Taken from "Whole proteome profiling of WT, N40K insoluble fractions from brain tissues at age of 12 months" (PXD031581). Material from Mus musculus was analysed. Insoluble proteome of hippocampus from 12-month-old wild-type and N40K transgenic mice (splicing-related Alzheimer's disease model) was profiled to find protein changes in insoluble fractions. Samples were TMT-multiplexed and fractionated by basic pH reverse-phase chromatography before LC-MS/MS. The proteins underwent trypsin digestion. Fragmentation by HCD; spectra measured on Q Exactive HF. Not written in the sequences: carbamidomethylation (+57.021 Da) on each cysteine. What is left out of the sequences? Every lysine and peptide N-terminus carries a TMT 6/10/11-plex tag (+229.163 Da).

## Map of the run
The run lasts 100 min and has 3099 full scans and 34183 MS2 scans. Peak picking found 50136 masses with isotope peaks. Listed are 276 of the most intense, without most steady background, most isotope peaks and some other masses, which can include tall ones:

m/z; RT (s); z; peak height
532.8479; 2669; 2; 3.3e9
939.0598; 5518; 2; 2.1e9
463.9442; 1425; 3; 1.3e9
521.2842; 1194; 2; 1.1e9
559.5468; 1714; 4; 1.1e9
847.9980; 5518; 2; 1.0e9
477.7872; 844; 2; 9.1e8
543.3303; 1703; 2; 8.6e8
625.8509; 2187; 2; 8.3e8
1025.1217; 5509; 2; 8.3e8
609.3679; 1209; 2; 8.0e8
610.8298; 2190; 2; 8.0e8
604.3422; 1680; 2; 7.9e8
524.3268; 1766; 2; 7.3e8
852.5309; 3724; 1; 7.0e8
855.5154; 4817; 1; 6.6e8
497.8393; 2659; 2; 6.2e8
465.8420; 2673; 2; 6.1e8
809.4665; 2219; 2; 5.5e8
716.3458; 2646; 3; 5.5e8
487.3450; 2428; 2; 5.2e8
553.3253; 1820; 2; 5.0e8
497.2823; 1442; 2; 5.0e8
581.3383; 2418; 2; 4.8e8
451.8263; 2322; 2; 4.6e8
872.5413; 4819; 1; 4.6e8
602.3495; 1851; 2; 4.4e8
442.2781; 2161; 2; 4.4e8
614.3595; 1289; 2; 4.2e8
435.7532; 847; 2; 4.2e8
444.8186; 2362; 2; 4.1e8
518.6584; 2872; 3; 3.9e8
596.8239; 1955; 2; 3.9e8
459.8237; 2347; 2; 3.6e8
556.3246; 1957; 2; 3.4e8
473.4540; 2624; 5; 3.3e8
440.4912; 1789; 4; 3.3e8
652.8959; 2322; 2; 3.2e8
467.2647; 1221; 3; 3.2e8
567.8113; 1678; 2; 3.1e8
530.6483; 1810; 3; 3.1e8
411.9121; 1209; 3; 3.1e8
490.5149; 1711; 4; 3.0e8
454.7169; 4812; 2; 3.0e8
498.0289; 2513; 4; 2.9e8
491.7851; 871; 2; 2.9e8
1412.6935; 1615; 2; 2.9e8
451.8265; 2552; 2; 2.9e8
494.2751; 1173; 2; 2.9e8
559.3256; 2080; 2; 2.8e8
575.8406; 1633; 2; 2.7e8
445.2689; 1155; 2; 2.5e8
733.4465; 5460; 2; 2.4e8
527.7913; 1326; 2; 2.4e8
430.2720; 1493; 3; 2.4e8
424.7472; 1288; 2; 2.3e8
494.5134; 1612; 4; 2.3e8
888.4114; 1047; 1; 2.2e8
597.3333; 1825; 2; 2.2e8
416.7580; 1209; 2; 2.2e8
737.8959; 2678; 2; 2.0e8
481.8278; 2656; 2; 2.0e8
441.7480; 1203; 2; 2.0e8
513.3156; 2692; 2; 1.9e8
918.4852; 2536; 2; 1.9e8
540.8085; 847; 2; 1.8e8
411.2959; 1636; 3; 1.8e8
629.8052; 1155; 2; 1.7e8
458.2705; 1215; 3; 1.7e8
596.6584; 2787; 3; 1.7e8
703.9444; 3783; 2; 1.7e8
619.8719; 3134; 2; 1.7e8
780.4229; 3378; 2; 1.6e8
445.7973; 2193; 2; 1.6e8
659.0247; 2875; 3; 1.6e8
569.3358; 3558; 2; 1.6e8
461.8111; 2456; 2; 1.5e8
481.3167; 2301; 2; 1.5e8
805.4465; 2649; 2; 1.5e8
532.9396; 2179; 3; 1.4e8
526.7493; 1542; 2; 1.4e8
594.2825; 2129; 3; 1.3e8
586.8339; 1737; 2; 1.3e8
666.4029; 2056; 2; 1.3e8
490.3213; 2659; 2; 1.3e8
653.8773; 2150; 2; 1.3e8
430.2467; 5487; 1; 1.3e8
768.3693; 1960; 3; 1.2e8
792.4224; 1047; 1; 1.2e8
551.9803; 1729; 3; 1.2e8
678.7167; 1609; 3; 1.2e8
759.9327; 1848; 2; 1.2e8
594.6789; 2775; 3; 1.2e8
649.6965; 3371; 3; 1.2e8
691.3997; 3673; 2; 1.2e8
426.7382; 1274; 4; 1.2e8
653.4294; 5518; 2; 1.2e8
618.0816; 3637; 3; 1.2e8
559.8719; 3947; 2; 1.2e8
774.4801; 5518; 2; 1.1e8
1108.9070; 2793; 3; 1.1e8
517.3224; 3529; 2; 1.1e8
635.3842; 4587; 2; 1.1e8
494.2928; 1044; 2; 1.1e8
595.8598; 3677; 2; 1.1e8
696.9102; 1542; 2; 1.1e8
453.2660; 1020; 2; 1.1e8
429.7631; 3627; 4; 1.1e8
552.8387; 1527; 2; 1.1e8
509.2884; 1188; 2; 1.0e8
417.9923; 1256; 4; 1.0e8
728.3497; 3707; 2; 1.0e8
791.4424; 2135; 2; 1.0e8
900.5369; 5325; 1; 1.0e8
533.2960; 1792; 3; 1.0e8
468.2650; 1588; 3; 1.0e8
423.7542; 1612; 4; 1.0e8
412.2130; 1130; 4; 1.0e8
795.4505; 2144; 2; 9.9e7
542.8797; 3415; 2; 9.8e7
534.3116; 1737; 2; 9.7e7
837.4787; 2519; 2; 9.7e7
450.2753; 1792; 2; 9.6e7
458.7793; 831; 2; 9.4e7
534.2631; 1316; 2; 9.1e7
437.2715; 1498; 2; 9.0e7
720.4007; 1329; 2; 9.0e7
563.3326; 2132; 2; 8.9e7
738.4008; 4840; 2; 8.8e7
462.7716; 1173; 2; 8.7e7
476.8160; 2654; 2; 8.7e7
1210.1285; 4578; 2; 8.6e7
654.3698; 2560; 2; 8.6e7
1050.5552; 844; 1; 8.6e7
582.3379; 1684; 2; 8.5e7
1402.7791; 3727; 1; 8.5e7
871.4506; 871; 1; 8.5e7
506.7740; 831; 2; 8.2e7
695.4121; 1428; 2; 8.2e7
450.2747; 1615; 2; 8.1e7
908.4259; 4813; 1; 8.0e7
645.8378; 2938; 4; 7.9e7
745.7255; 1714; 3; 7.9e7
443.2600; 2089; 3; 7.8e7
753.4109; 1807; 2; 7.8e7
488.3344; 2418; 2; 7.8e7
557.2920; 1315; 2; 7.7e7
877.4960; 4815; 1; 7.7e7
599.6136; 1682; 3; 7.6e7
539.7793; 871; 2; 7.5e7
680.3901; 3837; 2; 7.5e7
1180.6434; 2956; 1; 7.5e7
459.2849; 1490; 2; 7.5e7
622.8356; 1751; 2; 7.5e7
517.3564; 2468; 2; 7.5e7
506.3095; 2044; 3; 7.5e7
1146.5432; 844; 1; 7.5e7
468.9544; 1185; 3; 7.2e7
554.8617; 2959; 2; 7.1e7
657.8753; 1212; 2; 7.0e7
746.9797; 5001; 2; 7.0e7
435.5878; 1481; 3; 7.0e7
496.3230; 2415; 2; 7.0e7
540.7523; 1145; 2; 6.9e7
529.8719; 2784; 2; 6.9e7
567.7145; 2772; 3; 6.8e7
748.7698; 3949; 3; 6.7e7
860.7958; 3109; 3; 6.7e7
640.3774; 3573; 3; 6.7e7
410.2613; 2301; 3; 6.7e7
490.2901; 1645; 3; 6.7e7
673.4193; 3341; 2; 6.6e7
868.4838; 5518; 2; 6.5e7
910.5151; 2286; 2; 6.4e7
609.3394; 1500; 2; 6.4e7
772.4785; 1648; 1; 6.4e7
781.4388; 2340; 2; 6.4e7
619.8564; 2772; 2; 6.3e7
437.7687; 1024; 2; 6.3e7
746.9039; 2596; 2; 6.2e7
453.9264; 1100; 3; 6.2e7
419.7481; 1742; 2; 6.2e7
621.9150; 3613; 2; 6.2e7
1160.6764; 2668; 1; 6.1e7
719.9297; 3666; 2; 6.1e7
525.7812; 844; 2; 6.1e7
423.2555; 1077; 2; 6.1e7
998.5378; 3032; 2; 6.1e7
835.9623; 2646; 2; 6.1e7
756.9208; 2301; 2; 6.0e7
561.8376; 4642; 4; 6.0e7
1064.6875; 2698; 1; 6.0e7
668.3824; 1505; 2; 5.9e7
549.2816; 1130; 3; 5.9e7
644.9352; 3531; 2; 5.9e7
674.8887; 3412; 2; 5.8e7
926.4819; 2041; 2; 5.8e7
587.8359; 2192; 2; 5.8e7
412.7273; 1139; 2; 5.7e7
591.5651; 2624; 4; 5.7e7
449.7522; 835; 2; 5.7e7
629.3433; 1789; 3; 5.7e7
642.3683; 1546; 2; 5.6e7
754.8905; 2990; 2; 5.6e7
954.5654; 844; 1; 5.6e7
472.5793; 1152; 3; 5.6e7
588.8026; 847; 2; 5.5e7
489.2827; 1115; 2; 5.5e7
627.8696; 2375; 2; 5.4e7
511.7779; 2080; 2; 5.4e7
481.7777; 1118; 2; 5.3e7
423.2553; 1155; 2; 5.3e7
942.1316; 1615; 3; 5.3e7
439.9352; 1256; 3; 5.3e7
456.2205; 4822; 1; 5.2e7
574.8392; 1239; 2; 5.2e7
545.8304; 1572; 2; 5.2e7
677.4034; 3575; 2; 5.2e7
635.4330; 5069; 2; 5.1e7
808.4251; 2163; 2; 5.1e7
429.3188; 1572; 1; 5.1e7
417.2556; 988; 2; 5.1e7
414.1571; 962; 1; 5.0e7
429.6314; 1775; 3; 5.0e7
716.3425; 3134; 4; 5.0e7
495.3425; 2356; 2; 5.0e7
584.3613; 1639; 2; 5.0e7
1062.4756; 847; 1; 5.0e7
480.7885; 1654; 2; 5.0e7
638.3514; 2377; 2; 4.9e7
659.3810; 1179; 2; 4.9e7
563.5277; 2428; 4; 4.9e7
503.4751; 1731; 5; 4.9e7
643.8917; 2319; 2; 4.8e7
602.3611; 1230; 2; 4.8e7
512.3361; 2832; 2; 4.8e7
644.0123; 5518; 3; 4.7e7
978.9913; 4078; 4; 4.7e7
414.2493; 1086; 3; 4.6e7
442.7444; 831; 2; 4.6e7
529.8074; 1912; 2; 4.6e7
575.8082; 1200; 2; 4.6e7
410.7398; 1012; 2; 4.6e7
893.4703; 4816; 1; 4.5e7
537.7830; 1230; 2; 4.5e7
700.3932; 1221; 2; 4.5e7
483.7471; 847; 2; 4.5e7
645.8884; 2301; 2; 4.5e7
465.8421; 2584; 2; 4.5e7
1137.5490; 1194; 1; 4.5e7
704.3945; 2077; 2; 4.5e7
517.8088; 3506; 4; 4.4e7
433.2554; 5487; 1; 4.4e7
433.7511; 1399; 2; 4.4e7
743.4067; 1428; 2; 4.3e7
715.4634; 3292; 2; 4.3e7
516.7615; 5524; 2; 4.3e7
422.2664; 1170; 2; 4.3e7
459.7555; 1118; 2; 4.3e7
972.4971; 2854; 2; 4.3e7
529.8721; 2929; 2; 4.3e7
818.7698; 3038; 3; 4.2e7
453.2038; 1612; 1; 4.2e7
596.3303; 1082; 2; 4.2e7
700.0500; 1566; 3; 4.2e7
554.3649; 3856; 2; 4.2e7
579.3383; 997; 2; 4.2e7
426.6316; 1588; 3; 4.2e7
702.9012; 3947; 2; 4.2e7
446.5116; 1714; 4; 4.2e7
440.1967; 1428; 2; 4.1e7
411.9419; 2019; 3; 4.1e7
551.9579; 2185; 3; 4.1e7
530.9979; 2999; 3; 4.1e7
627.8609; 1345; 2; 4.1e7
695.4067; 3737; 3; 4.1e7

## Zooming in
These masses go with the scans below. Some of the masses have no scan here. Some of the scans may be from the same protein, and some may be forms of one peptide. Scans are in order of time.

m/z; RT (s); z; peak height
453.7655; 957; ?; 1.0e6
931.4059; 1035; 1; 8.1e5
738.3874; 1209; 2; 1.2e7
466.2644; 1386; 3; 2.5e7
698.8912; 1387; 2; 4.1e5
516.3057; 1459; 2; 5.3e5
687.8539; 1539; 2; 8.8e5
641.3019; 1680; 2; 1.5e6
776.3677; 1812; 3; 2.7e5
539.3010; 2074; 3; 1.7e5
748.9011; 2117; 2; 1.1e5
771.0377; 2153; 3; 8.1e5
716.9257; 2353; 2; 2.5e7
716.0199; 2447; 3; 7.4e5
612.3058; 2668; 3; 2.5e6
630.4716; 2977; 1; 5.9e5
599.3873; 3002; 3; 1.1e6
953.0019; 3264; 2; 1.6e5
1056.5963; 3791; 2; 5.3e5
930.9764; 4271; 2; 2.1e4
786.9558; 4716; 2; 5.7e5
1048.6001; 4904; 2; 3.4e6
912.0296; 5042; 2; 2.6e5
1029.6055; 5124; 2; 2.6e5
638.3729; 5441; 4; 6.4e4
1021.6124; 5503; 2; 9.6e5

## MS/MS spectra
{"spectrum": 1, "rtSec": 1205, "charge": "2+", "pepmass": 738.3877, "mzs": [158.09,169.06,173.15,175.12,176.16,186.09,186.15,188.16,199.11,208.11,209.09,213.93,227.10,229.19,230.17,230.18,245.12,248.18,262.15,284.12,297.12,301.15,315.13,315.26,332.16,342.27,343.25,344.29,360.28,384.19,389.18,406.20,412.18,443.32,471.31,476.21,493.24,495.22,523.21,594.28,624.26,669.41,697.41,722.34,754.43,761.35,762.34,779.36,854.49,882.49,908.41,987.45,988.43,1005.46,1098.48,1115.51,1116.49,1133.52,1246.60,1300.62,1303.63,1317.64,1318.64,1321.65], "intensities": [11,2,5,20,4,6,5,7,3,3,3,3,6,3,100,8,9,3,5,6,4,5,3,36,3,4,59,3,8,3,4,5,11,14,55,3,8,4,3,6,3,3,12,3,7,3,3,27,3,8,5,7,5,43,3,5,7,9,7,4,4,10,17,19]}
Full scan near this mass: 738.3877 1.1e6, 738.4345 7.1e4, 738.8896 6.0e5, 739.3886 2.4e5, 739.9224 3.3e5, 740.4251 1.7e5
Fragment matches: 158.09: y1-NH3, 175.12: y1, 186.09: internal-GQ, 199.11: internal-PE-CO, 209.09: internal-PE-H2O, 227.10: internal-PE, 230.17: intact tag, 245.12: y2-NH3, 262.15: y2, 284.12: internal-PEG, 297.12: internal-EGQ-H2O, 315.13: internal-EGQ, 315.26: a1, 332.16: y3-NH3, 343.25: b1, 389.18: y4-NH3, 406.20: y4, 412.18: internal-QPEG, 443.32: a2, 471.31: b2, 476.21: y5-NH3, 493.24: y5, 594.28: y6, 669.41: a4, 697.41: b4, 722.34: y7, 754.43: b5, 761.35: y8-H2O, 762.34: y8-NH3, 779.36: y8, 854.49: a6, 882.49: b6, 908.41: y9, 987.45: y10-H2O, 988.43: y10-NH3, 1005.46: y10, 1115.51: y11-H2O, 1116.49: y11-NH3, 1133.52: y11
Proposed sequence: LQPEGQTSGSSR
Estimated confidence: 99%
Lower-ranked matches: none found
Source protein: Liprin-alpha-3 (Ppfia3, P60469)

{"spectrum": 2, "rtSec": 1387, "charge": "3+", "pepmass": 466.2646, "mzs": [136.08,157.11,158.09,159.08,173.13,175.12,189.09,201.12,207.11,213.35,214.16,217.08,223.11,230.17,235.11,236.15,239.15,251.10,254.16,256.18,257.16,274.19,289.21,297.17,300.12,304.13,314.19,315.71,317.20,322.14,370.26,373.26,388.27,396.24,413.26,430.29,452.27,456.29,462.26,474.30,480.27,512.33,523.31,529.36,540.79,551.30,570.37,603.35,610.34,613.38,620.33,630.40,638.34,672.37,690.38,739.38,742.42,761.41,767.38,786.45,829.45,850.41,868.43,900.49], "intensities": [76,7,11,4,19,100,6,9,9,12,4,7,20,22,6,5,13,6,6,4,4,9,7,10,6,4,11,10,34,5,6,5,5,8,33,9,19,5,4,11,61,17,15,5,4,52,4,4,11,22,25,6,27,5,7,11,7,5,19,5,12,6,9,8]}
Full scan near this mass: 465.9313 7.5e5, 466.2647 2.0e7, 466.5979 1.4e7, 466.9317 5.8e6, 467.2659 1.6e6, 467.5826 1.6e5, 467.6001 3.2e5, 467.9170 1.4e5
Fragment matches: 136.08: Y immonium, 157.11: y1-H2O, 158.09: y1-NH3, 175.12: y1, 230.17: intact tag, 256.18: y2-H2O, 257.16: y2-NH3, 274.19: y2, 304.13: internal-SYA-H2O, 322.14: internal-SYA, 373.26: y3, 456.29: y4-H2O, 474.30: y4, 603.35: y5, 672.37: y6-H2O, 690.38: y6, 761.41: y7
Proposed sequence: RSYASETVVR
Estimated confidence: 90%
Lower-ranked matches: none found
Source protein: Glial fibrillary acidic protein (Gfap, P03995)

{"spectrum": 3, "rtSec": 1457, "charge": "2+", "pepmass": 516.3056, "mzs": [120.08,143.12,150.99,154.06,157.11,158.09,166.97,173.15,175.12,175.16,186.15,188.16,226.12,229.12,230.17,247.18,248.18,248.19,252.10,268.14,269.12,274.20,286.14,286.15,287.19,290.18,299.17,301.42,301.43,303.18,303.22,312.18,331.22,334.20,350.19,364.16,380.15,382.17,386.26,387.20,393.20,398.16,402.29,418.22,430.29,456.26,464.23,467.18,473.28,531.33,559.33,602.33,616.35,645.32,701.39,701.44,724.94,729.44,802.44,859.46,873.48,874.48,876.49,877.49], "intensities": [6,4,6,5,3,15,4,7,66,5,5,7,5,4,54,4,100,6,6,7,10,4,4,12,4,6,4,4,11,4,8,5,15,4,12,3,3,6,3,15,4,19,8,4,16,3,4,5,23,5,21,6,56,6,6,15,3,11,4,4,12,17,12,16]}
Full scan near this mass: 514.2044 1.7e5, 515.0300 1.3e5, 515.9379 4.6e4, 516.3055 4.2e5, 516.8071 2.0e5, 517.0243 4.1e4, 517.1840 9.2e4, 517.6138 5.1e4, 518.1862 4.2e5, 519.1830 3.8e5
Fragment matches: 157.11: y1-H2O, 158.09: y1-NH3, 175.12: y1, 230.17: intact tag, 286.14: internal-VEG, 286.15: y2-NH3, 299.17: internal-GLQ, 303.18: y2, 303.22: a1, 331.22: b1, 402.29: a2, 430.29: b2, 456.26: y4-NH3, 473.28: y4, 531.33: a3, 559.33: b3, 602.33: y5, 616.35: b4, 701.39: y6, 701.44: a5, 729.44: b5
Proposed sequence: TVEGLQR
Estimated confidence: 99%
Lower-ranked matches: none found
Source protein: Junction-mediating and -regulatory protein (Jmy, Q9QXM1)

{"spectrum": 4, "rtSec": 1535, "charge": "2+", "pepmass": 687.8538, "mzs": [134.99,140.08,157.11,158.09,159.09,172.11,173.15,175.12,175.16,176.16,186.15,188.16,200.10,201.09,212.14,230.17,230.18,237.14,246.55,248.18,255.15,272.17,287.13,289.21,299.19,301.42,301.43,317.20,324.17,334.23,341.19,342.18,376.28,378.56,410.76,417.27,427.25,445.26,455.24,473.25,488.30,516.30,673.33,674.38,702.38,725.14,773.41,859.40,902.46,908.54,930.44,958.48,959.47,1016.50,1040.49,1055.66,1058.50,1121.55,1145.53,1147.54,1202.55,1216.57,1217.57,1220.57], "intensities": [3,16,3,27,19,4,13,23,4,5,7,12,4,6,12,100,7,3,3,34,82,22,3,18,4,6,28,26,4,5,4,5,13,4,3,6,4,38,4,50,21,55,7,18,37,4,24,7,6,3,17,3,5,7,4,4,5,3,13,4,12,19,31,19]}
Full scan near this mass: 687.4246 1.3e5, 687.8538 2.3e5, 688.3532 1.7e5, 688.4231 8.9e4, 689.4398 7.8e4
Fragment matches: 157.11: y1-H2O, 158.09: y1-NH3, 159.09: W immonium, 172.11: internal-QA-CO, 175.12: y1, 200.10: internal-QA, 201.09: internal-AE, 230.17: intact tag, 255.15: y2-NH3, 272.17: y2, 289.21: a1, 317.20: b1, 341.19: y3-H2O, 342.18: y3-NH3, 417.27: a2, 427.25: b2-H2O, 445.26: b2, 455.24: y5-H2O, 473.25: y5, 488.30: a3, 516.30: b3, 673.33: y7, 674.38: a4, 702.38: b4, 773.41: b5, 859.40: y8, 902.46: b6, 930.44: y9, 959.47: b7, 1016.50: b8, 1040.49: y10-H2O, 1058.50: y10
Proposed sequence: SQAWAEGGSPR
Estimated confidence: 99%
Lower-ranked matches: none found
Source protein: Junction-mediating and -regulatory protein (Jmy, Q9QXM1)

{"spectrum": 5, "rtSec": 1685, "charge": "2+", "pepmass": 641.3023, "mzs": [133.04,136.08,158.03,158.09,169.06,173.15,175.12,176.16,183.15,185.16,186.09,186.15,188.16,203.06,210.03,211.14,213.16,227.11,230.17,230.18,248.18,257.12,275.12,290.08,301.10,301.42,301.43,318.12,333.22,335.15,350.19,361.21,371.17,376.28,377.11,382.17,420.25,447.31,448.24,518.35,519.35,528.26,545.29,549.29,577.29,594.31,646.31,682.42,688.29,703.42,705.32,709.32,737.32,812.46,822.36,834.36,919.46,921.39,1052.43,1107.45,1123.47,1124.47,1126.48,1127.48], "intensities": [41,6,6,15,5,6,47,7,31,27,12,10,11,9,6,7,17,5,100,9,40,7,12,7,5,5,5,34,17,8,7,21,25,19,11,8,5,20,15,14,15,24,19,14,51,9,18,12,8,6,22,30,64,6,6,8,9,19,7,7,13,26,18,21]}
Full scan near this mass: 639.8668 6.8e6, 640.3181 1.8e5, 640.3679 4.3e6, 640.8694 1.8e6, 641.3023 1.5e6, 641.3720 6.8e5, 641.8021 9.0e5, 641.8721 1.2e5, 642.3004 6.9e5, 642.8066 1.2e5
Fragment matches: 133.04: C(cam) immonium, 158.09: y1-NH3, 175.12: y1, 230.17: intact tag, 318.12: y2-NH3, 333.22: a1, 335.15: y2, 361.21: b1, 371.17: internal-CPI, 377.11: internal-SEC, 420.25: a2, 448.24: b2, 528.26: y4-NH3, 545.29: y4, 549.29: a3, 577.29: b3, 688.29: y5-NH3, 705.32: y5, 709.32: a4, 737.32: b4, 834.36: b5, 921.39: y7
Proposed sequence: MSECPICR
Estimated confidence: 99%
Lower-ranked matches: none found
Source protein: E3 ubiquitin-protein ligase MIB1 (Mib1, Q80SY4) (or a close relative)

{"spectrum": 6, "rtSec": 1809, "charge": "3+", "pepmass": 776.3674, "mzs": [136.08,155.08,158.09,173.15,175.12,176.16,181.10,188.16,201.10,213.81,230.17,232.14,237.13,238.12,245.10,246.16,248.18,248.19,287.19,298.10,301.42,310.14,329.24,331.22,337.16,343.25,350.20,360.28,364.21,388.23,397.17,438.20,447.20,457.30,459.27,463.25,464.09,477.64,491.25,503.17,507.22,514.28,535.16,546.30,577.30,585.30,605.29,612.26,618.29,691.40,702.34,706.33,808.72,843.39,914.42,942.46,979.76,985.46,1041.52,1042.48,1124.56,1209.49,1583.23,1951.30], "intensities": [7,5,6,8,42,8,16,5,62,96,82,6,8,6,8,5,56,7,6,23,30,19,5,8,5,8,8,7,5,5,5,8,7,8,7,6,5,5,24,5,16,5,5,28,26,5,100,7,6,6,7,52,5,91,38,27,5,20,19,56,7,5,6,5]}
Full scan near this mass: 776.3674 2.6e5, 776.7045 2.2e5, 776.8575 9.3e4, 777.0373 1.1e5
Fragment matches: 155.08: internal-GP, 158.09: y1-NH3, 175.12: y1, 230.17: intact tag, 232.14: y2, 237.13: internal-VH, 245.10: internal-PM[Oxidation], 298.10: internal-HC, 310.14: internal-PPD, 331.22: b1, 388.23: y4, 397.17: internal-VHC, 438.20: internal-PPDAG, 459.27: y5, 463.25: a2, 491.25: b2, 546.30: y6, 577.30: a3, 605.29: b3, 702.34: b4, 706.33: y7, 843.39: y8, 914.42: b6, 942.46: y9, 985.46: b7, 1041.52: y10, 1042.48: b8, 1124.56: y11-CH4SO
Proposed sequence: TCNPPDAGPM[Oxidation]VVHCSAGVGR
Estimated confidence: 99%
Lower-ranked matches: none found
Source protein: Receptor-type tyrosine-protein phosphatase delta (Ptprd, Q64487)

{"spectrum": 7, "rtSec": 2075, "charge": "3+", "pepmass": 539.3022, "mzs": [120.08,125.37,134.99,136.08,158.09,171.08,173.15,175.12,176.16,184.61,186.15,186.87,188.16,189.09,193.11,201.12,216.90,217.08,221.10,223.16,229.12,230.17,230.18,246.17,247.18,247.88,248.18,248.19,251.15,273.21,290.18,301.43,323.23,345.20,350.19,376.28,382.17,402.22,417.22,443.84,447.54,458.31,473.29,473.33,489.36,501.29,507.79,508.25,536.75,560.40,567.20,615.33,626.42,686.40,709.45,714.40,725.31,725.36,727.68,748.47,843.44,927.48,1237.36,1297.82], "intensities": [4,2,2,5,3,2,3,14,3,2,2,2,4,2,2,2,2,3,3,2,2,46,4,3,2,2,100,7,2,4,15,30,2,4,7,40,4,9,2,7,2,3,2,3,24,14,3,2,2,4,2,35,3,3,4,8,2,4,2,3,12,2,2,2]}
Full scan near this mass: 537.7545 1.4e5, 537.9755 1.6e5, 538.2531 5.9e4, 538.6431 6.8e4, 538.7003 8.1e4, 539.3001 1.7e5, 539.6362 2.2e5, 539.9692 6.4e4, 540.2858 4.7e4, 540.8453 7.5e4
Fragment matches: 230.17: intact tag, 345.20: b1, 376.28: y1, 402.22: b2, 473.29: a3, 489.36: y2, 501.29: b3, 615.33: b4, 626.42: y3, 686.40: a5, 709.45: y4-CH4SO, 714.40: b5, 843.44: b6
Proposed sequence: DGVNVEM[Oxidation]HLK
Estimated confidence: 99%
Lower-ranked matches: none found
Source protein: Gap junction alpha-1 protein (Gja1, P23242)

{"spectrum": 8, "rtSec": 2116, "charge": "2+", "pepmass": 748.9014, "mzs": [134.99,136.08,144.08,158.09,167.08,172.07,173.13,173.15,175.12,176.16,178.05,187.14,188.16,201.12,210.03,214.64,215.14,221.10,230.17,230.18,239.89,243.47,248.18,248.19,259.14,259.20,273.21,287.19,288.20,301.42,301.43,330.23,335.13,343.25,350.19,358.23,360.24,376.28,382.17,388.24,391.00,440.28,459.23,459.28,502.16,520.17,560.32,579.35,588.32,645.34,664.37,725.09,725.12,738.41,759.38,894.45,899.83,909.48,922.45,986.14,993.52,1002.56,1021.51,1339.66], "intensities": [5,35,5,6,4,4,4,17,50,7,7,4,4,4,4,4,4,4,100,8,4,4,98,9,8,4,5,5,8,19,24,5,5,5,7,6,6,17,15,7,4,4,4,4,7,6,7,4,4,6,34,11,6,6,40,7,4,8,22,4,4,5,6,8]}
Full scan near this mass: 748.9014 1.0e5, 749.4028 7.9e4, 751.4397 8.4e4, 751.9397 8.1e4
Fragment matches: 136.08: Y immonium, 158.09: y1-NH3, 175.12: y1, 230.17: intact tag, 259.14: y2-NH3, 259.20: a1, 287.19: b1, 335.13: internal-GNY, 360.24: a2, 388.24: b2, 459.28: b3, 560.32: a4, 588.32: b4, 645.34: b5, 738.41: y6, 759.38: b6, 894.45: a7, 909.48: y8, 922.45: b7, 993.52: a8, 1021.51: b8
Proposed sequence: GTAEGNYVSLTR
Estimated confidence: 99%
Lower-ranked matches: none found
Source protein: Retinoblastoma-like protein 2 (Rbl2, Q64700)

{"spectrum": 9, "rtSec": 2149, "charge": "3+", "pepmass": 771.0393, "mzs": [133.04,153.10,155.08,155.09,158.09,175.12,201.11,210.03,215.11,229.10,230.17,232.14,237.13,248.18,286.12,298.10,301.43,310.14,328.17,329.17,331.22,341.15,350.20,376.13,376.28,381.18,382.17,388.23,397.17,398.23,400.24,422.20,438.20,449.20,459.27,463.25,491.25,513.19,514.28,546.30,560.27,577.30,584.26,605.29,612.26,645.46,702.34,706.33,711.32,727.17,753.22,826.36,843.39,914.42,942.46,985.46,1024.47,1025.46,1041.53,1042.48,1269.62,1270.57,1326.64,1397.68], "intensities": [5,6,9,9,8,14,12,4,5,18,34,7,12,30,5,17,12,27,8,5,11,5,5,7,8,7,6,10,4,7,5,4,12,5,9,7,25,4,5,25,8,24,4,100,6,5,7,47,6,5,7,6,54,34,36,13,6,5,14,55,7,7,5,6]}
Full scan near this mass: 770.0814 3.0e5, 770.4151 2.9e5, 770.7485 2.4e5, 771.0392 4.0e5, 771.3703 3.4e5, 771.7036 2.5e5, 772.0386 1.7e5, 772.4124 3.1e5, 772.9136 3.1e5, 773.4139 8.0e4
Against scan 6, this peptide measures about 15.98 Da lighter. Recurring here: scan 6's y2, y4, y5, y6, y7, y8, y9 and y10.
Fragment matches: 133.04: C(cam) immonium, 155.08: internal-GP, 158.09: y1-NH3, 175.12: y1, 201.11: internal-PM-CO, 215.11: y2-NH3, 229.10: internal-PM, 230.17: intact tag, 232.14: y2, 237.13: internal-VH, 286.12: internal-GPM, 298.10: internal-HC, 310.14: internal-PPD, 328.17: internal-PMV, 331.22: b1, 341.15: internal-PDAG, 376.13: internal-CSAG, 381.18: internal-PPDA, 388.23: y4, 397.17: internal-VHC, 422.20: y8^2, 438.20: internal-PPDAG, 459.27: y5, 463.25: a2, 491.25: b2, 546.30: y6, 577.30: a3, 605.29: b3, 702.34: b4, 706.33: y7, 826.36: y8-NH3, 843.39: y8, 914.42: b6, 942.46: y9, 985.46: b7, 1024.47: b8-H2O, 1025.46: b8-NH3, 1041.53: y10, 1042.48: b8, 1269.62: y12, 1270.57: b10, 1326.64: y13, 1397.68: y14
Proposed sequence: TCNPPDAGPMVVHCSAGVGR
Estimated confidence: 99%
Lower-ranked matches: none found
Source protein: Receptor-type tyrosine-protein phosphatase delta (Ptprd, Q64487)

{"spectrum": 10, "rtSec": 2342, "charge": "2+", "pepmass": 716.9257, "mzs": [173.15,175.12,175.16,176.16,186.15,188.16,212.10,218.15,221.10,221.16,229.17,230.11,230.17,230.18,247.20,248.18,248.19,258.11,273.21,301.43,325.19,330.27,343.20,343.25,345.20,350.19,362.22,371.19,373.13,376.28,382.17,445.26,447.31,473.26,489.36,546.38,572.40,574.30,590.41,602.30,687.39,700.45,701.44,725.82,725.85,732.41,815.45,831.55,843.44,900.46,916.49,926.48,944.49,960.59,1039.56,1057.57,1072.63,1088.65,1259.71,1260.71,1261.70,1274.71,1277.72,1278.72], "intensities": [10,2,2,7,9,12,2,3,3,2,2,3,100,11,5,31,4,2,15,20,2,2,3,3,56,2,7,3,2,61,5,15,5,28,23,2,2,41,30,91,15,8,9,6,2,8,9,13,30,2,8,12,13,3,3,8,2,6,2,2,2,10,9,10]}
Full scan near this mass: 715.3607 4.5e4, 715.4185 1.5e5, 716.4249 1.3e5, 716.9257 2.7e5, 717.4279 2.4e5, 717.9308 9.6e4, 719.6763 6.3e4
Fragment matches: 212.10: internal-QT-H2O, 230.11: internal-QT, 230.17: intact tag, 258.11: internal-QE, 325.19: internal-IQT-H2O, 343.20: internal-IQT, 345.20: b1, 371.19: internal-QEI, 376.28: y1, 445.26: a2, 473.26: b2, 489.36: y2, 572.40: y3-H2O, 574.30: a3, 590.41: y3, 602.30: b3, 700.45: y4-H2O, 701.44: y4-NH3, 815.45: a5, 831.55: y5, 843.44: b5, 916.49: a6, 926.48: b6-H2O, 944.49: b6, 960.59: y6, 1039.56: b7-H2O, 1057.57: b7, 1088.65: y7
Proposed sequence: DQEIQTLK
Estimated confidence: 99%
Lower-ranked matches: none found
Source protein: Isoform 2 of Homer protein homolog 3 (Homer3, Q99JP6-2)

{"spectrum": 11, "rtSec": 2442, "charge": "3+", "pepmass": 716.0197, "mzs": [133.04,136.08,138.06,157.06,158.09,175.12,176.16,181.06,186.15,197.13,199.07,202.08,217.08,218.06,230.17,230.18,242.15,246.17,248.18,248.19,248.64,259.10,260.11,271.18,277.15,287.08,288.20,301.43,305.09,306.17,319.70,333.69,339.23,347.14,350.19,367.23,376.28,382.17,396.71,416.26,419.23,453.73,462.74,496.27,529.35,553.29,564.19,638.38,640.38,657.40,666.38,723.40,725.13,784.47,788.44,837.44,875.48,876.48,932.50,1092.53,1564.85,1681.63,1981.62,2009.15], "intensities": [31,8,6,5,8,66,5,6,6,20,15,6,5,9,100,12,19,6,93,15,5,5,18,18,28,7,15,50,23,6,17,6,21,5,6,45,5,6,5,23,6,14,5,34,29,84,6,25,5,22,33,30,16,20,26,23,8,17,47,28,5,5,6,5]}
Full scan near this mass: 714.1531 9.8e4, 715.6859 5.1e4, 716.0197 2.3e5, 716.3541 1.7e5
Fragment matches: 133.04: C(cam) immonium, 158.09: y1-NH3, 175.12: y1, 199.07: internal-SE-H2O, 202.08: internal-NS, 217.08: internal-SE, 218.06: internal-CG, 230.17: intact tag, 242.15: internal-QL, 248.64: b2^2, 259.10: internal-GNS, 260.11: internal-MQ, 271.18: y2-NH3, 277.15: b3^2, 287.08: internal-CGS-H2O, 288.20: y2, 305.09: internal-CGS, 333.69: b4^2, 339.23: a1, 347.14: internal-SMQ, 367.23: b1, 416.26: y3, 419.23: b6^2, 453.73: b7-H2O^2, 462.74: b7^2, 496.27: b2, 529.35: y4, 553.29: b3, 638.38: a4, 640.38: y5-NH3, 657.40: y5, 666.38: b4, 723.40: b5, 788.44: y6, 837.44: b6, 875.48: y7, 876.48: y7 13C, 932.50: y8, 1092.53: y9
Proposed sequence: HEGLGNSECGSMQLQLR picked at isotope +1
Estimated confidence: 99%
Lower-ranked matches: none found
Source protein: SLIT and NTRK-like protein 4 (Slitrk4, Q810B8)

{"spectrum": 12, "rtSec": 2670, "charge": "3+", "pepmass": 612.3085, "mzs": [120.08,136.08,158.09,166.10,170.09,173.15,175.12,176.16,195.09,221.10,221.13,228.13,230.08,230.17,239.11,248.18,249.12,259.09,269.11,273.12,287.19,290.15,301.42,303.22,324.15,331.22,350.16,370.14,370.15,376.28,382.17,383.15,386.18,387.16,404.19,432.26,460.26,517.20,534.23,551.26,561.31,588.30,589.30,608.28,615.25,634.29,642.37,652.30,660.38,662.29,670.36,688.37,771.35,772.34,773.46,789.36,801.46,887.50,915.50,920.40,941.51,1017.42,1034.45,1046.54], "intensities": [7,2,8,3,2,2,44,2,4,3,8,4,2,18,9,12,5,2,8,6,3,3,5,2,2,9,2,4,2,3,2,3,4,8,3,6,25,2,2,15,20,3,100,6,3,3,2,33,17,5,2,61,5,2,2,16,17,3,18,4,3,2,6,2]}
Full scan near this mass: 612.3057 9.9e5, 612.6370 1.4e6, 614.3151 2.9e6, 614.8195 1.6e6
Fragment matches: 120.08: F immonium, 158.09: y1-NH3, 175.12: y1, 221.10: internal-HT-H2O, 221.13: internal-TF-CO, 228.13: internal-IN, 230.08: internal-ND, 230.17: intact tag, 239.11: internal-HT, 249.12: internal-TF, 259.09: internal-EE, 269.11: internal-MH, 273.12: y2-NH3, 290.15: y2, 303.22: a1, 331.22: b1, 370.15: internal-MHT, 383.15: internal-NMH, 386.18: y3-H2O, 387.16: y3-NH3, 404.19: y3, 432.26: a2, 460.26: b2, 534.23: y4-NH3, 551.26: y4, 561.31: a3, 589.30: b3, 634.29: y5-H2O, 652.30: y5, 660.38: a4, 670.36: b4-H2O, 688.37: b4, 771.35: y6-H2O, 772.34: y6-NH3, 773.46: a5, 789.36: y6, 801.46: b5, 887.50: a6, 915.50: b6, 920.40: y7, 1017.42: y8-NH3, 1034.45: y8, 1046.54: b7
Proposed sequence: TEEVINMHTFNDR
Estimated confidence: 90%
Lower-ranked matches: none found
Source protein: Glutamate receptor ionotropic, kainate 2 (Grik2, P39087)

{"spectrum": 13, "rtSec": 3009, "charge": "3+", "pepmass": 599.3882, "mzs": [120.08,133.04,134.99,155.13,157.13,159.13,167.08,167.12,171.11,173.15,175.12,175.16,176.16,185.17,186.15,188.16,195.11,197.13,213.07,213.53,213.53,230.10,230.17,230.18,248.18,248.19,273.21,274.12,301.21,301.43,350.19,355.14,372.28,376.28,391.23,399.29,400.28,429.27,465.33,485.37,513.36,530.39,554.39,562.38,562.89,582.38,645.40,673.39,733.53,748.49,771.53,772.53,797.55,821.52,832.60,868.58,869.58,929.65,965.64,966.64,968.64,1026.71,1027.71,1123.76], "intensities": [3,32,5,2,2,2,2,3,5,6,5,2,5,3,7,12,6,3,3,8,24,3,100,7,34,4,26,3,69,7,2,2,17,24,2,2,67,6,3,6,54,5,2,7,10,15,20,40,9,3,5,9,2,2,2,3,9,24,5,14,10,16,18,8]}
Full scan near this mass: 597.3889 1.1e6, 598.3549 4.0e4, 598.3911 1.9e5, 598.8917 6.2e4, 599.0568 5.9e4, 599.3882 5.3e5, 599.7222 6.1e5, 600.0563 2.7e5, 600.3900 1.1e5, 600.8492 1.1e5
Fragment matches: 133.04: C(cam) immonium, 167.12: internal-PP-CO, 195.11: internal-PP, 197.13: internal-PV, 230.17: intact tag, 273.21: a1, 274.12: internal-LC, 301.21: b1, 355.14: internal-CPP, 372.28: a2, 376.28: y1, 391.23: internal-PPPV, 400.28: b2, 465.33: y4^2, 485.37: a3, 513.36: b3, 554.39: internal-PVK, 562.38: y6^2, 562.89: y6^2 13C, 645.40: a4, 673.39: b4, 733.53: y2, 748.49: internal-PPPVK, 832.60: y3, 929.65: y4, 1026.71: y5, 1027.71: y5 13C, 1123.76: y6
Proposed sequence: AVLCPPPVKK
Estimated confidence: 99%
Lower-ranked matches: none found
Source protein: Ras-related C3 botulinum toxin substrate 1 (Rac1, P63001) (or a close relative)

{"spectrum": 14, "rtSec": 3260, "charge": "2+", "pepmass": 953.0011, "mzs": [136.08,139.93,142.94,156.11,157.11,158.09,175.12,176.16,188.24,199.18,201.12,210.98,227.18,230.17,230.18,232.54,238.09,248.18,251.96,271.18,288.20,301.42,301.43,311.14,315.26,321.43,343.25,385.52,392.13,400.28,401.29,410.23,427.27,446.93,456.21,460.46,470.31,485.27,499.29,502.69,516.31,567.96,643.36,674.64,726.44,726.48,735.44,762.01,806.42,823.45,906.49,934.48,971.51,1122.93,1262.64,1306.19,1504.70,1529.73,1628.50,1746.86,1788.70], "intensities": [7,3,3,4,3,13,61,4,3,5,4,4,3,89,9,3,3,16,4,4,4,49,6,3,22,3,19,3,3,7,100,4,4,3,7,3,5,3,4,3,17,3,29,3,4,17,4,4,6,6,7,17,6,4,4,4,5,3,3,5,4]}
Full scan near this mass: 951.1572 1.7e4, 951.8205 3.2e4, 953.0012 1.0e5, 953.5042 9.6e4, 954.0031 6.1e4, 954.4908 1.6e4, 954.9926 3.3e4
Fragment matches: 136.08: Y immonium, 157.11: y1-H2O, 158.09: y1-NH3, 175.12: y1, 199.18: internal-IL-CO, 227.18: internal-IL, 230.17: intact tag, 271.18: y2-NH3, 288.20: y2, 315.26: a1, 343.25: b1, 400.28: b2, 401.29: y3, 456.21: internal-QPTE, 499.29: y4-NH3, 516.31: y4, 643.36: b5, 806.42: b6, 906.49: a7, 934.48: b7, 971.51: y8, 1262.64: y10, 1504.70: b12
Proposed sequence: IGAGDYQPTEQDILR
Estimated confidence: 99%
Lower-ranked matches: none found
Source protein: Guanine nucleotide-binding protein G(o) subunit alpha (Gnao1, P18872)

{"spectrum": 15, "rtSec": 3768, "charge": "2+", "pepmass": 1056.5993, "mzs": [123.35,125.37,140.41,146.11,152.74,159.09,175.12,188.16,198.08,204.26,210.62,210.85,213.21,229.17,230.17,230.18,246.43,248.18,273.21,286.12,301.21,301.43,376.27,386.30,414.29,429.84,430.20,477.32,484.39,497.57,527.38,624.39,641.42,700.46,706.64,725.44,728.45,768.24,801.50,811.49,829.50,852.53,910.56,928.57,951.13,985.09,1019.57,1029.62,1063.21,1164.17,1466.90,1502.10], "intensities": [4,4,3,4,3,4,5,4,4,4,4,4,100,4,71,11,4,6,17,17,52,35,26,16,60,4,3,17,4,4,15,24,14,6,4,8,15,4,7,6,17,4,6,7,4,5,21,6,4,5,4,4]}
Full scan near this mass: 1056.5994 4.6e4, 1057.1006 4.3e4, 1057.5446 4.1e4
Fragment matches: 230.17: intact tag, 273.21: a1, 301.21: b1, 376.27: y1, 386.30: a2, 414.29: b2, 477.32: y2, 527.38: b3, 624.39: y3, 641.42: b4, 700.46: a5, 725.44: y4, 728.45: b5, 801.50: a6, 811.49: b6-H2O, 829.50: b6, 910.56: b7-H2O, 928.57: b7, 1019.57: y7-CH4SO, 1029.62: b8
Proposed sequence: AIINSTVTPNM[Oxidation]TFTK
Estimated confidence: 99%
Lower-ranked matches: none found
Source protein: Isoform 2 of Homer protein homolog 3 (Homer3, Q99JP6-2) (or a close relative)

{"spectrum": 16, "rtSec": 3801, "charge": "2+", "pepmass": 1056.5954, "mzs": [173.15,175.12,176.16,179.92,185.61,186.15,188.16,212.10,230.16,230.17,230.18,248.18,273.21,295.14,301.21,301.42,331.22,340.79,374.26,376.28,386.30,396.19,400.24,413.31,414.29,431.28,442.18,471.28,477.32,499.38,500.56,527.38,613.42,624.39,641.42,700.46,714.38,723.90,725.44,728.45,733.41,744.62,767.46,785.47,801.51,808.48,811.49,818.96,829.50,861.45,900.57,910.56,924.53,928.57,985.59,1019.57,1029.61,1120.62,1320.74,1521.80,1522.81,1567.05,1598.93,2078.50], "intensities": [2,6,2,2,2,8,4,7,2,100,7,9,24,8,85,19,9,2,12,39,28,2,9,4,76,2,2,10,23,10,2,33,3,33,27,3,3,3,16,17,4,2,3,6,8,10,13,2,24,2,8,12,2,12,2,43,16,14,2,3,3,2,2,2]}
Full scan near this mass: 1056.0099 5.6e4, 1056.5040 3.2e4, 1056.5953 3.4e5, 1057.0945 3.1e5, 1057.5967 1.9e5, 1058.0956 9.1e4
The same precursor as scan 15. Shared peaks include that scan's b5, b6, b7, b8, y1, y2, y3 and y4.
Fragment matches: 212.10: internal-PN, 230.17: intact tag, 273.21: a1, 301.21: b1, 376.28: y1, 386.30: a2, 414.29: b2, 477.32: y2, 499.38: a3, 527.38: b3, 613.42: a4, 624.39: y3, 641.42: b4, 700.46: a5, 725.44: y4, 728.45: b5, 801.51: a6, 808.48: y5-CH4SO, 811.49: b6-H2O, 829.50: b6, 900.57: a7, 910.56: b7-H2O, 928.57: b7, 1019.57: y7-CH4SO, 1029.61: b8, 1120.62: y8-CH4SO, 1320.74: y10-CH4SO, 1521.80: y12-CH4SO, 1522.81: y12-CH4SO 13C
Proposed sequence: AIINSTVTPNM[Oxidation]TFTK
Estimated confidence: 99%
Lower-ranked matches: none found
Source protein: Isoform 2 of Homer protein homolog 3 (Homer3, Q99JP6-2) (or a close relative)

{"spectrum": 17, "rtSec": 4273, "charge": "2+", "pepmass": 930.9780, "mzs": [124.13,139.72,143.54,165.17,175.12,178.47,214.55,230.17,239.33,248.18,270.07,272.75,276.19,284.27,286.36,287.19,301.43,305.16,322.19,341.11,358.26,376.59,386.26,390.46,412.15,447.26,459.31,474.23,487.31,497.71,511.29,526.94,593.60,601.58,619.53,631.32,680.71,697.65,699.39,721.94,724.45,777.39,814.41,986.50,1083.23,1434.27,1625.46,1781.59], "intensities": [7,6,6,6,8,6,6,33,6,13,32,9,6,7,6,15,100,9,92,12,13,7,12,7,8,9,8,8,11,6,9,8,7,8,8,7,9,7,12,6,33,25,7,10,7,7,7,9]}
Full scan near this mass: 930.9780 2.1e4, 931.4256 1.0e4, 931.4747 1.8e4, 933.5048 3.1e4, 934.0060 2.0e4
Fragment matches: 175.12: y1, 230.17: intact tag, 287.19: b1, 305.16: y2-NH3, 322.19: y2, 358.26: a2, 386.26: b2, 459.31: a3, 487.31: b3, 631.32: y5, 699.39: b5, 986.50: b8
Proposed sequence: GVTPDSAEMLPPN[Deamidated]FR
Estimated confidence: 90%
Lower-ranked matches: none found
Source protein: Liprin-alpha-3 (Ppfia3, P60469)

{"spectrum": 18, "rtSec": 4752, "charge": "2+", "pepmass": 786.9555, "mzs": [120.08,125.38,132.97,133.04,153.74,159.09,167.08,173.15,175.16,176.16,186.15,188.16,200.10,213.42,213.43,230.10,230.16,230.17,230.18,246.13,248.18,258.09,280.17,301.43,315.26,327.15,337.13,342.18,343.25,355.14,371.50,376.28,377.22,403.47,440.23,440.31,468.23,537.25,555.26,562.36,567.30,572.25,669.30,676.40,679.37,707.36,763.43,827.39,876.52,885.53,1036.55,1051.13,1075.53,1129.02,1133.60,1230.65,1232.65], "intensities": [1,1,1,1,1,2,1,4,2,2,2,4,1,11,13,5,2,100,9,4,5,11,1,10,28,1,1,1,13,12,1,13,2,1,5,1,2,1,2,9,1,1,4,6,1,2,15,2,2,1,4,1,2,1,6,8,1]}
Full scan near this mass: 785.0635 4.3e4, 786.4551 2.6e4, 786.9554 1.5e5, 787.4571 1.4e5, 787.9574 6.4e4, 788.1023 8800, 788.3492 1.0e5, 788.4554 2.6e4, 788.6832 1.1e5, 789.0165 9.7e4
Fragment matches: 133.04: C(cam) immonium, 159.09: W immonium, 230.17: intact tag, 315.26: a1, 343.25: b1, 355.14: internal-PPC, 376.28: y1, 440.31: b2, 468.23: internal-PPCI, 555.26: internal-PPCIS, 562.36: y2, 567.30: y7^2, 572.25: internal-PCISN, 669.30: internal-PPCISN, 676.40: y3, 763.43: y4, 876.52: y5, 1036.55: y6, 1133.60: y7, 1230.65: y8
Proposed sequence: IPPCISNWK
Estimated confidence: 99%
Lower-ranked matches: none found
Source protein: SNW domain-containing protein 1 (Snw1, Q9CSN1)

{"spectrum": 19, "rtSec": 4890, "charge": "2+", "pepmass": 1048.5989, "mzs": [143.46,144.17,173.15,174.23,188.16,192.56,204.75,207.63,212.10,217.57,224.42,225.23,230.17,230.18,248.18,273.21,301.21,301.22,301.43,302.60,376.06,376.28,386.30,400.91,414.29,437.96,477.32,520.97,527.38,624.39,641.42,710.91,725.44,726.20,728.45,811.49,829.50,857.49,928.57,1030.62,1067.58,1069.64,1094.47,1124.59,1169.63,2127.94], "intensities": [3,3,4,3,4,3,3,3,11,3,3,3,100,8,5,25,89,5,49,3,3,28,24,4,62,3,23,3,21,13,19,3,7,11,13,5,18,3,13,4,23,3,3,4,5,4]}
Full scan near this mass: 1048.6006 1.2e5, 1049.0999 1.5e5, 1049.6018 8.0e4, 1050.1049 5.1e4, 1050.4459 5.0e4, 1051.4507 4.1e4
Relative to scan 16, the neutral mass is about 15.99 Da lighter. Recurring here: that scan's b4, b5, b6, b7, y1, y2, y3 and y4.
Fragment matches: 212.10: internal-PN, 230.17: intact tag, 273.21: a1, 301.21: b1, 376.28: y1, 386.30: a2, 414.29: b2, 477.32: y2, 527.38: b3, 624.39: y3, 641.42: b4, 725.44: y4, 728.45: b5, 811.49: b6-H2O, 829.50: b6, 928.57: b7, 1067.58: y7
Proposed sequence: AIINSTVTPNMTFTK
Estimated confidence: 99%
Lower-ranked matches: none found
Source protein: Isoform 2 of Homer protein homolog 3 (Homer3, Q99JP6-2) (or a close relative)

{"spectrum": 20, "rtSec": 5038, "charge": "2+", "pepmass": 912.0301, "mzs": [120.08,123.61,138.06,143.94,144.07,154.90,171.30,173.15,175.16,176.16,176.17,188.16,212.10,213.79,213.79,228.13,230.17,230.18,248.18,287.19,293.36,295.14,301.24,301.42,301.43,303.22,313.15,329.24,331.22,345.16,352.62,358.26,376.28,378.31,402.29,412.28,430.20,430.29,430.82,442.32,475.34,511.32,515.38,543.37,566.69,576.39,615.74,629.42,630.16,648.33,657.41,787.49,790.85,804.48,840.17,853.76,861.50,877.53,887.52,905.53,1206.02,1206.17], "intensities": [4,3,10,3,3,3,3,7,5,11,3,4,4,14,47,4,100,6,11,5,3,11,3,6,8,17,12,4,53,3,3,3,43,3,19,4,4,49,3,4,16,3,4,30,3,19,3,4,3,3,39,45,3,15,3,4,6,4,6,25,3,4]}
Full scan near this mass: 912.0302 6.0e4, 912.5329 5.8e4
Fragment matches: 120.08: F immonium, 212.10: internal-PN, 228.13: internal-IN, 230.17: intact tag, 295.14: internal-PNT-H2O, 303.22: a1, 313.15: internal-PNT, 331.22: b1, 358.26: y1-H2O, 376.28: y1, 402.29: a2, 412.28: b2-H2O, 430.29: b2, 475.34: y2, 515.38: a3, 543.37: b3, 576.39: y3, 629.42: a4, 657.41: b4, 787.49: y5, 804.48: b5, 877.53: a6, 887.52: b6-H2O, 905.53: b6
Proposed sequence: TVINFTMPNTVK
Estimated confidence: 99%
Lower-ranked matches: none found
Source protein: Probable ATP-dependent RNA helicase DDX27 (Ddx27, Q921N6)

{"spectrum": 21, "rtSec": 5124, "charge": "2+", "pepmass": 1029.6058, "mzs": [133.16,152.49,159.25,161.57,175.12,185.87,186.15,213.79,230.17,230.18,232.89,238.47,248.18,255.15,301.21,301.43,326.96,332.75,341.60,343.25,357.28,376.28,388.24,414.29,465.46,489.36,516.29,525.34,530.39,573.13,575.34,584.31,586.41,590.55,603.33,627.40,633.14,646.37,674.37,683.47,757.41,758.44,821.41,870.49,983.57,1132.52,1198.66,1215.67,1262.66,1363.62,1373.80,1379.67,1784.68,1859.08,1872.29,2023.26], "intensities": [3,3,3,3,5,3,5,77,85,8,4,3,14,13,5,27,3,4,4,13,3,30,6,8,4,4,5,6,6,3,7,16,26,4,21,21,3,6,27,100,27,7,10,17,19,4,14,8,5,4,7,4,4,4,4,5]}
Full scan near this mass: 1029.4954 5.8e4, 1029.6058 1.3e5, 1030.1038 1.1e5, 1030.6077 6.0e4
Fragment matches: 230.17: intact tag, 301.21: b1, 376.28: y1, 388.24: b2, 489.36: y2, 575.34: a4, 586.41: y3, 603.33: b4, 646.37: a5, 674.37: b5, 683.47: y4, 757.41: b6-CH4SO, 821.41: b6, 870.49: b7-CH4SO, 983.57: b8-CH4SO, 1198.66: b11-CH4SO, 1262.66: b11
Proposed sequence: ASTNAM[Oxidation]LISAGLPPLK
Estimated confidence: 99%
Lower-ranked matches: none found
Source protein: ATP-dependent RNA helicase DHX15 (Dhx15, O35286)

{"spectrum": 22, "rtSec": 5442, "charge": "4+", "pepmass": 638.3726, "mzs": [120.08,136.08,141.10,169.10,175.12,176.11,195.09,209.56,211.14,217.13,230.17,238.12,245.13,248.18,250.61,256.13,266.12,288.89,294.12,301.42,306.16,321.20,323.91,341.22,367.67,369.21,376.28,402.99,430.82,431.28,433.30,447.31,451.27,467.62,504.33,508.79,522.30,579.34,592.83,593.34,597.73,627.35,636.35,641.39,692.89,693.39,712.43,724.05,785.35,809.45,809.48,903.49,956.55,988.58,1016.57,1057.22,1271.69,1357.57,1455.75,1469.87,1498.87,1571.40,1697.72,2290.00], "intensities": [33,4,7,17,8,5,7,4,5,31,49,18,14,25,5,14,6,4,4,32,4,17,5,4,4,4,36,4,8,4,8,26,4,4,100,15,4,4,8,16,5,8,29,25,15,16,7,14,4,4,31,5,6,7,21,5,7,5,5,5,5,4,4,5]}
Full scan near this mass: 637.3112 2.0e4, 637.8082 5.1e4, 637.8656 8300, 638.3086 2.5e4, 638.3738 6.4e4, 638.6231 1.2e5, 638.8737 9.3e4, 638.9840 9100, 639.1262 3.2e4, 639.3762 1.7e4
Fragment matches: 120.08: F immonium, 141.10: internal-PA-CO, 169.10: internal-PA, 195.09: internal-HG, 211.14: internal-LP, 217.13: internal-PF-CO, 230.17: intact tag, 238.12: internal-PAS-H2O, 245.13: internal-PF, 256.13: internal-PAS, 266.12: internal-AHG, 306.16: internal-PAH, 321.20: y4^2, 369.21: internal-LPAS, 376.28: y1, 447.31: y2, 504.33: y3, 508.79: b7^2, 592.83: b9^2, 627.35: b10-H2O^2, 636.35: b10^2, 641.39: y4, 692.89: b11^2, 693.39: y18^3, 712.43: y5, 809.48: y6, 903.49: b6, 956.55: y7, 988.58: a7, 1016.57: b7, 1271.69: b10
Proposed sequence: SRPEGFLPASLLPFPAHGAK
Estimated confidence: 99%
Lower-ranked matches: none found
Source protein: SH3 domain-containing kinase-binding protein 1 (Sh3kbp1, Q8R550)

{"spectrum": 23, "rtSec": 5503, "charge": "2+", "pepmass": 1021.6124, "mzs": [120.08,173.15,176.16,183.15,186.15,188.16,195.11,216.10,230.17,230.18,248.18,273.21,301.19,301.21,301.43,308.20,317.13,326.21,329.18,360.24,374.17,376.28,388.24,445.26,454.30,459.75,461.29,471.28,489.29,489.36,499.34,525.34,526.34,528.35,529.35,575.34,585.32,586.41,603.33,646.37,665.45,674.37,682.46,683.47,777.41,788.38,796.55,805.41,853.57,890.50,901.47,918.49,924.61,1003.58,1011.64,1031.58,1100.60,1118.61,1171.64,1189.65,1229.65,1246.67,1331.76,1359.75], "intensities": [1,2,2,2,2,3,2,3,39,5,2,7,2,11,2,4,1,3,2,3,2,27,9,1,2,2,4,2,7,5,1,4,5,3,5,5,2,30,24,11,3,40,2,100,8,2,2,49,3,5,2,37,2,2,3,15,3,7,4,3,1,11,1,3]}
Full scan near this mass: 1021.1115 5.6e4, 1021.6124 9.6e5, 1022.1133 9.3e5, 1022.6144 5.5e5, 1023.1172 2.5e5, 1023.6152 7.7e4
Relative to scan 21, this peptide measures about 15.99 Da lighter. Recurring here: scan 21's b1, b2, b4, b5, y1, y2, y3 and y4. Shifted by that mass: that scan's b6 to 805.41, b11 to 1246.67.
Fragment matches: 195.11: internal-PP, 216.10: internal-TN, 230.17: intact tag, 273.21: a1, 301.21: b1, 308.20: internal-LPP, 317.13: internal-NAM, 329.18: internal-ISAG, 360.24: a2, 374.17: internal-STNA, 376.28: y1, 388.24: b2, 461.29: a3, 471.28: b3-H2O, 489.29: b3, 489.36: y2, 575.34: a4, 585.32: b4-H2O, 586.41: y3, 603.33: b4, 646.37: a5, 665.45: y4-H2O, 674.37: b5, 683.47: y4, 777.41: a6, 788.38: b6-NH3, 796.55: y5, 805.41: b6, 853.57: y6, 890.50: a7, 901.47: b7-NH3, 918.49: b7, 924.61: y7, 1003.58: a8, 1011.64: y8, 1031.58: b8, 1100.60: b9-H2O, 1118.61: b9, 1171.64: b10-H2O, 1189.65: b10, 1229.65: b11-NH3, 1246.67: b11, 1331.76: a12, 1359.75: b12
Proposed sequence: ASTNAMLISAGLPPLK
Estimated confidence: 99%
Lower-ranked matches: none found
Source protein: ATP-dependent RNA helicase DHX15 (Dhx15, O35286)

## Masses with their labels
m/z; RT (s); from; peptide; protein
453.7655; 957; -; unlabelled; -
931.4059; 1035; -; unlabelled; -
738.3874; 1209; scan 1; LQPEGQTSGSSR; Ppfia3
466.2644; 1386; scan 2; RSYASETVVR; Gfap
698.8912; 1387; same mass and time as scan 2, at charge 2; RSYASETVVR; Gfap
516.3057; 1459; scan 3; TVEGLQR; Jmy
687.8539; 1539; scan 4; SQAWAEGGSPR; Jmy
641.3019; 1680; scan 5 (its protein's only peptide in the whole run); MSECPICR; Mib1 (or a close relative) (rests on one peptide)
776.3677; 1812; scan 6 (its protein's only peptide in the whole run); TCNPPDAGPM[Oxidation]VVHCSAGVGR; Ptprd (rests on one peptide)
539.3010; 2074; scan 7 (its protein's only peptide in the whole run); DGVNVEM[Oxidation]HLK; Gja1 (rests on one peptide)
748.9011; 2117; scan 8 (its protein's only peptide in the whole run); GTAEGNYVSLTR; Rbl2 (rests on one peptide)
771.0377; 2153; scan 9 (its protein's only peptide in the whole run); TCNPPDAGPMVVHCSAGVGR; Ptprd (rests on one peptide)
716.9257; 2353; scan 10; DQEIQTLK; Homer3
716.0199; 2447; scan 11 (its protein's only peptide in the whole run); HEGLGNSECGSMQLQLR picked at isotope +1; Slitrk4 (rests on one peptide)
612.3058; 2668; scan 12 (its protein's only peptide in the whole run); TEEVINMHTFNDR; Grik2 (rests on one peptide)
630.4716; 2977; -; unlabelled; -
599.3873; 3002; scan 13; AVLCPPPVKK; Rac1 (or a close relative)
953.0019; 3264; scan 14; IGAGDYQPTEQDILR; Gnao1
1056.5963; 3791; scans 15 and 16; AIINSTVTPNM[Oxidation]TFTK; Homer3 (or a close relative)
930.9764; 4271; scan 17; GVTPDSAEMLPPN[Deamidated]FR; Ppfia3
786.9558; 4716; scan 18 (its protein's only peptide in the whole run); IPPCISNWK; Snw1 (rests on one peptide)
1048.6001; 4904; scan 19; AIINSTVTPNMTFTK; Homer3 (or a close relative)
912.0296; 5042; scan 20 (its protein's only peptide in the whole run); TVINFTMPNTVK; Ddx27 (rests on one peptide)
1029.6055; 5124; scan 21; ASTNAM[Oxidation]LISAGLPPLK; Dhx15
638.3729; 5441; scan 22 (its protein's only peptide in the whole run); SRPEGFLPASLLPFPAHGAK; Sh3kbp1 (rests on one peptide)
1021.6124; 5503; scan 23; ASTNAMLISAGLPPLK; Dhx15

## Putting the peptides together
- Scans 1 and 17: 2 peptides of Liprin-alpha-3 (Ppfia3, P60469). These scans cover residues 1141-1155 and 1172-1183 of its 1194 residues.
- Scans 3 and 4: 2 peptides of Junction-mediating and -regulatory protein (Jmy, Q9QXM1). These scans cover residues 100-110 and 873-879 of its 983 residues.
- Scans 10, 15, 16 and 19: 2 peptides of Isoform 2 of Homer protein homolog 3 (Homer3, Q99JP6-2). These scans cover residues 58-72 and 266-273 of its 359 residues. 1 of the peptides could also come from a close relative.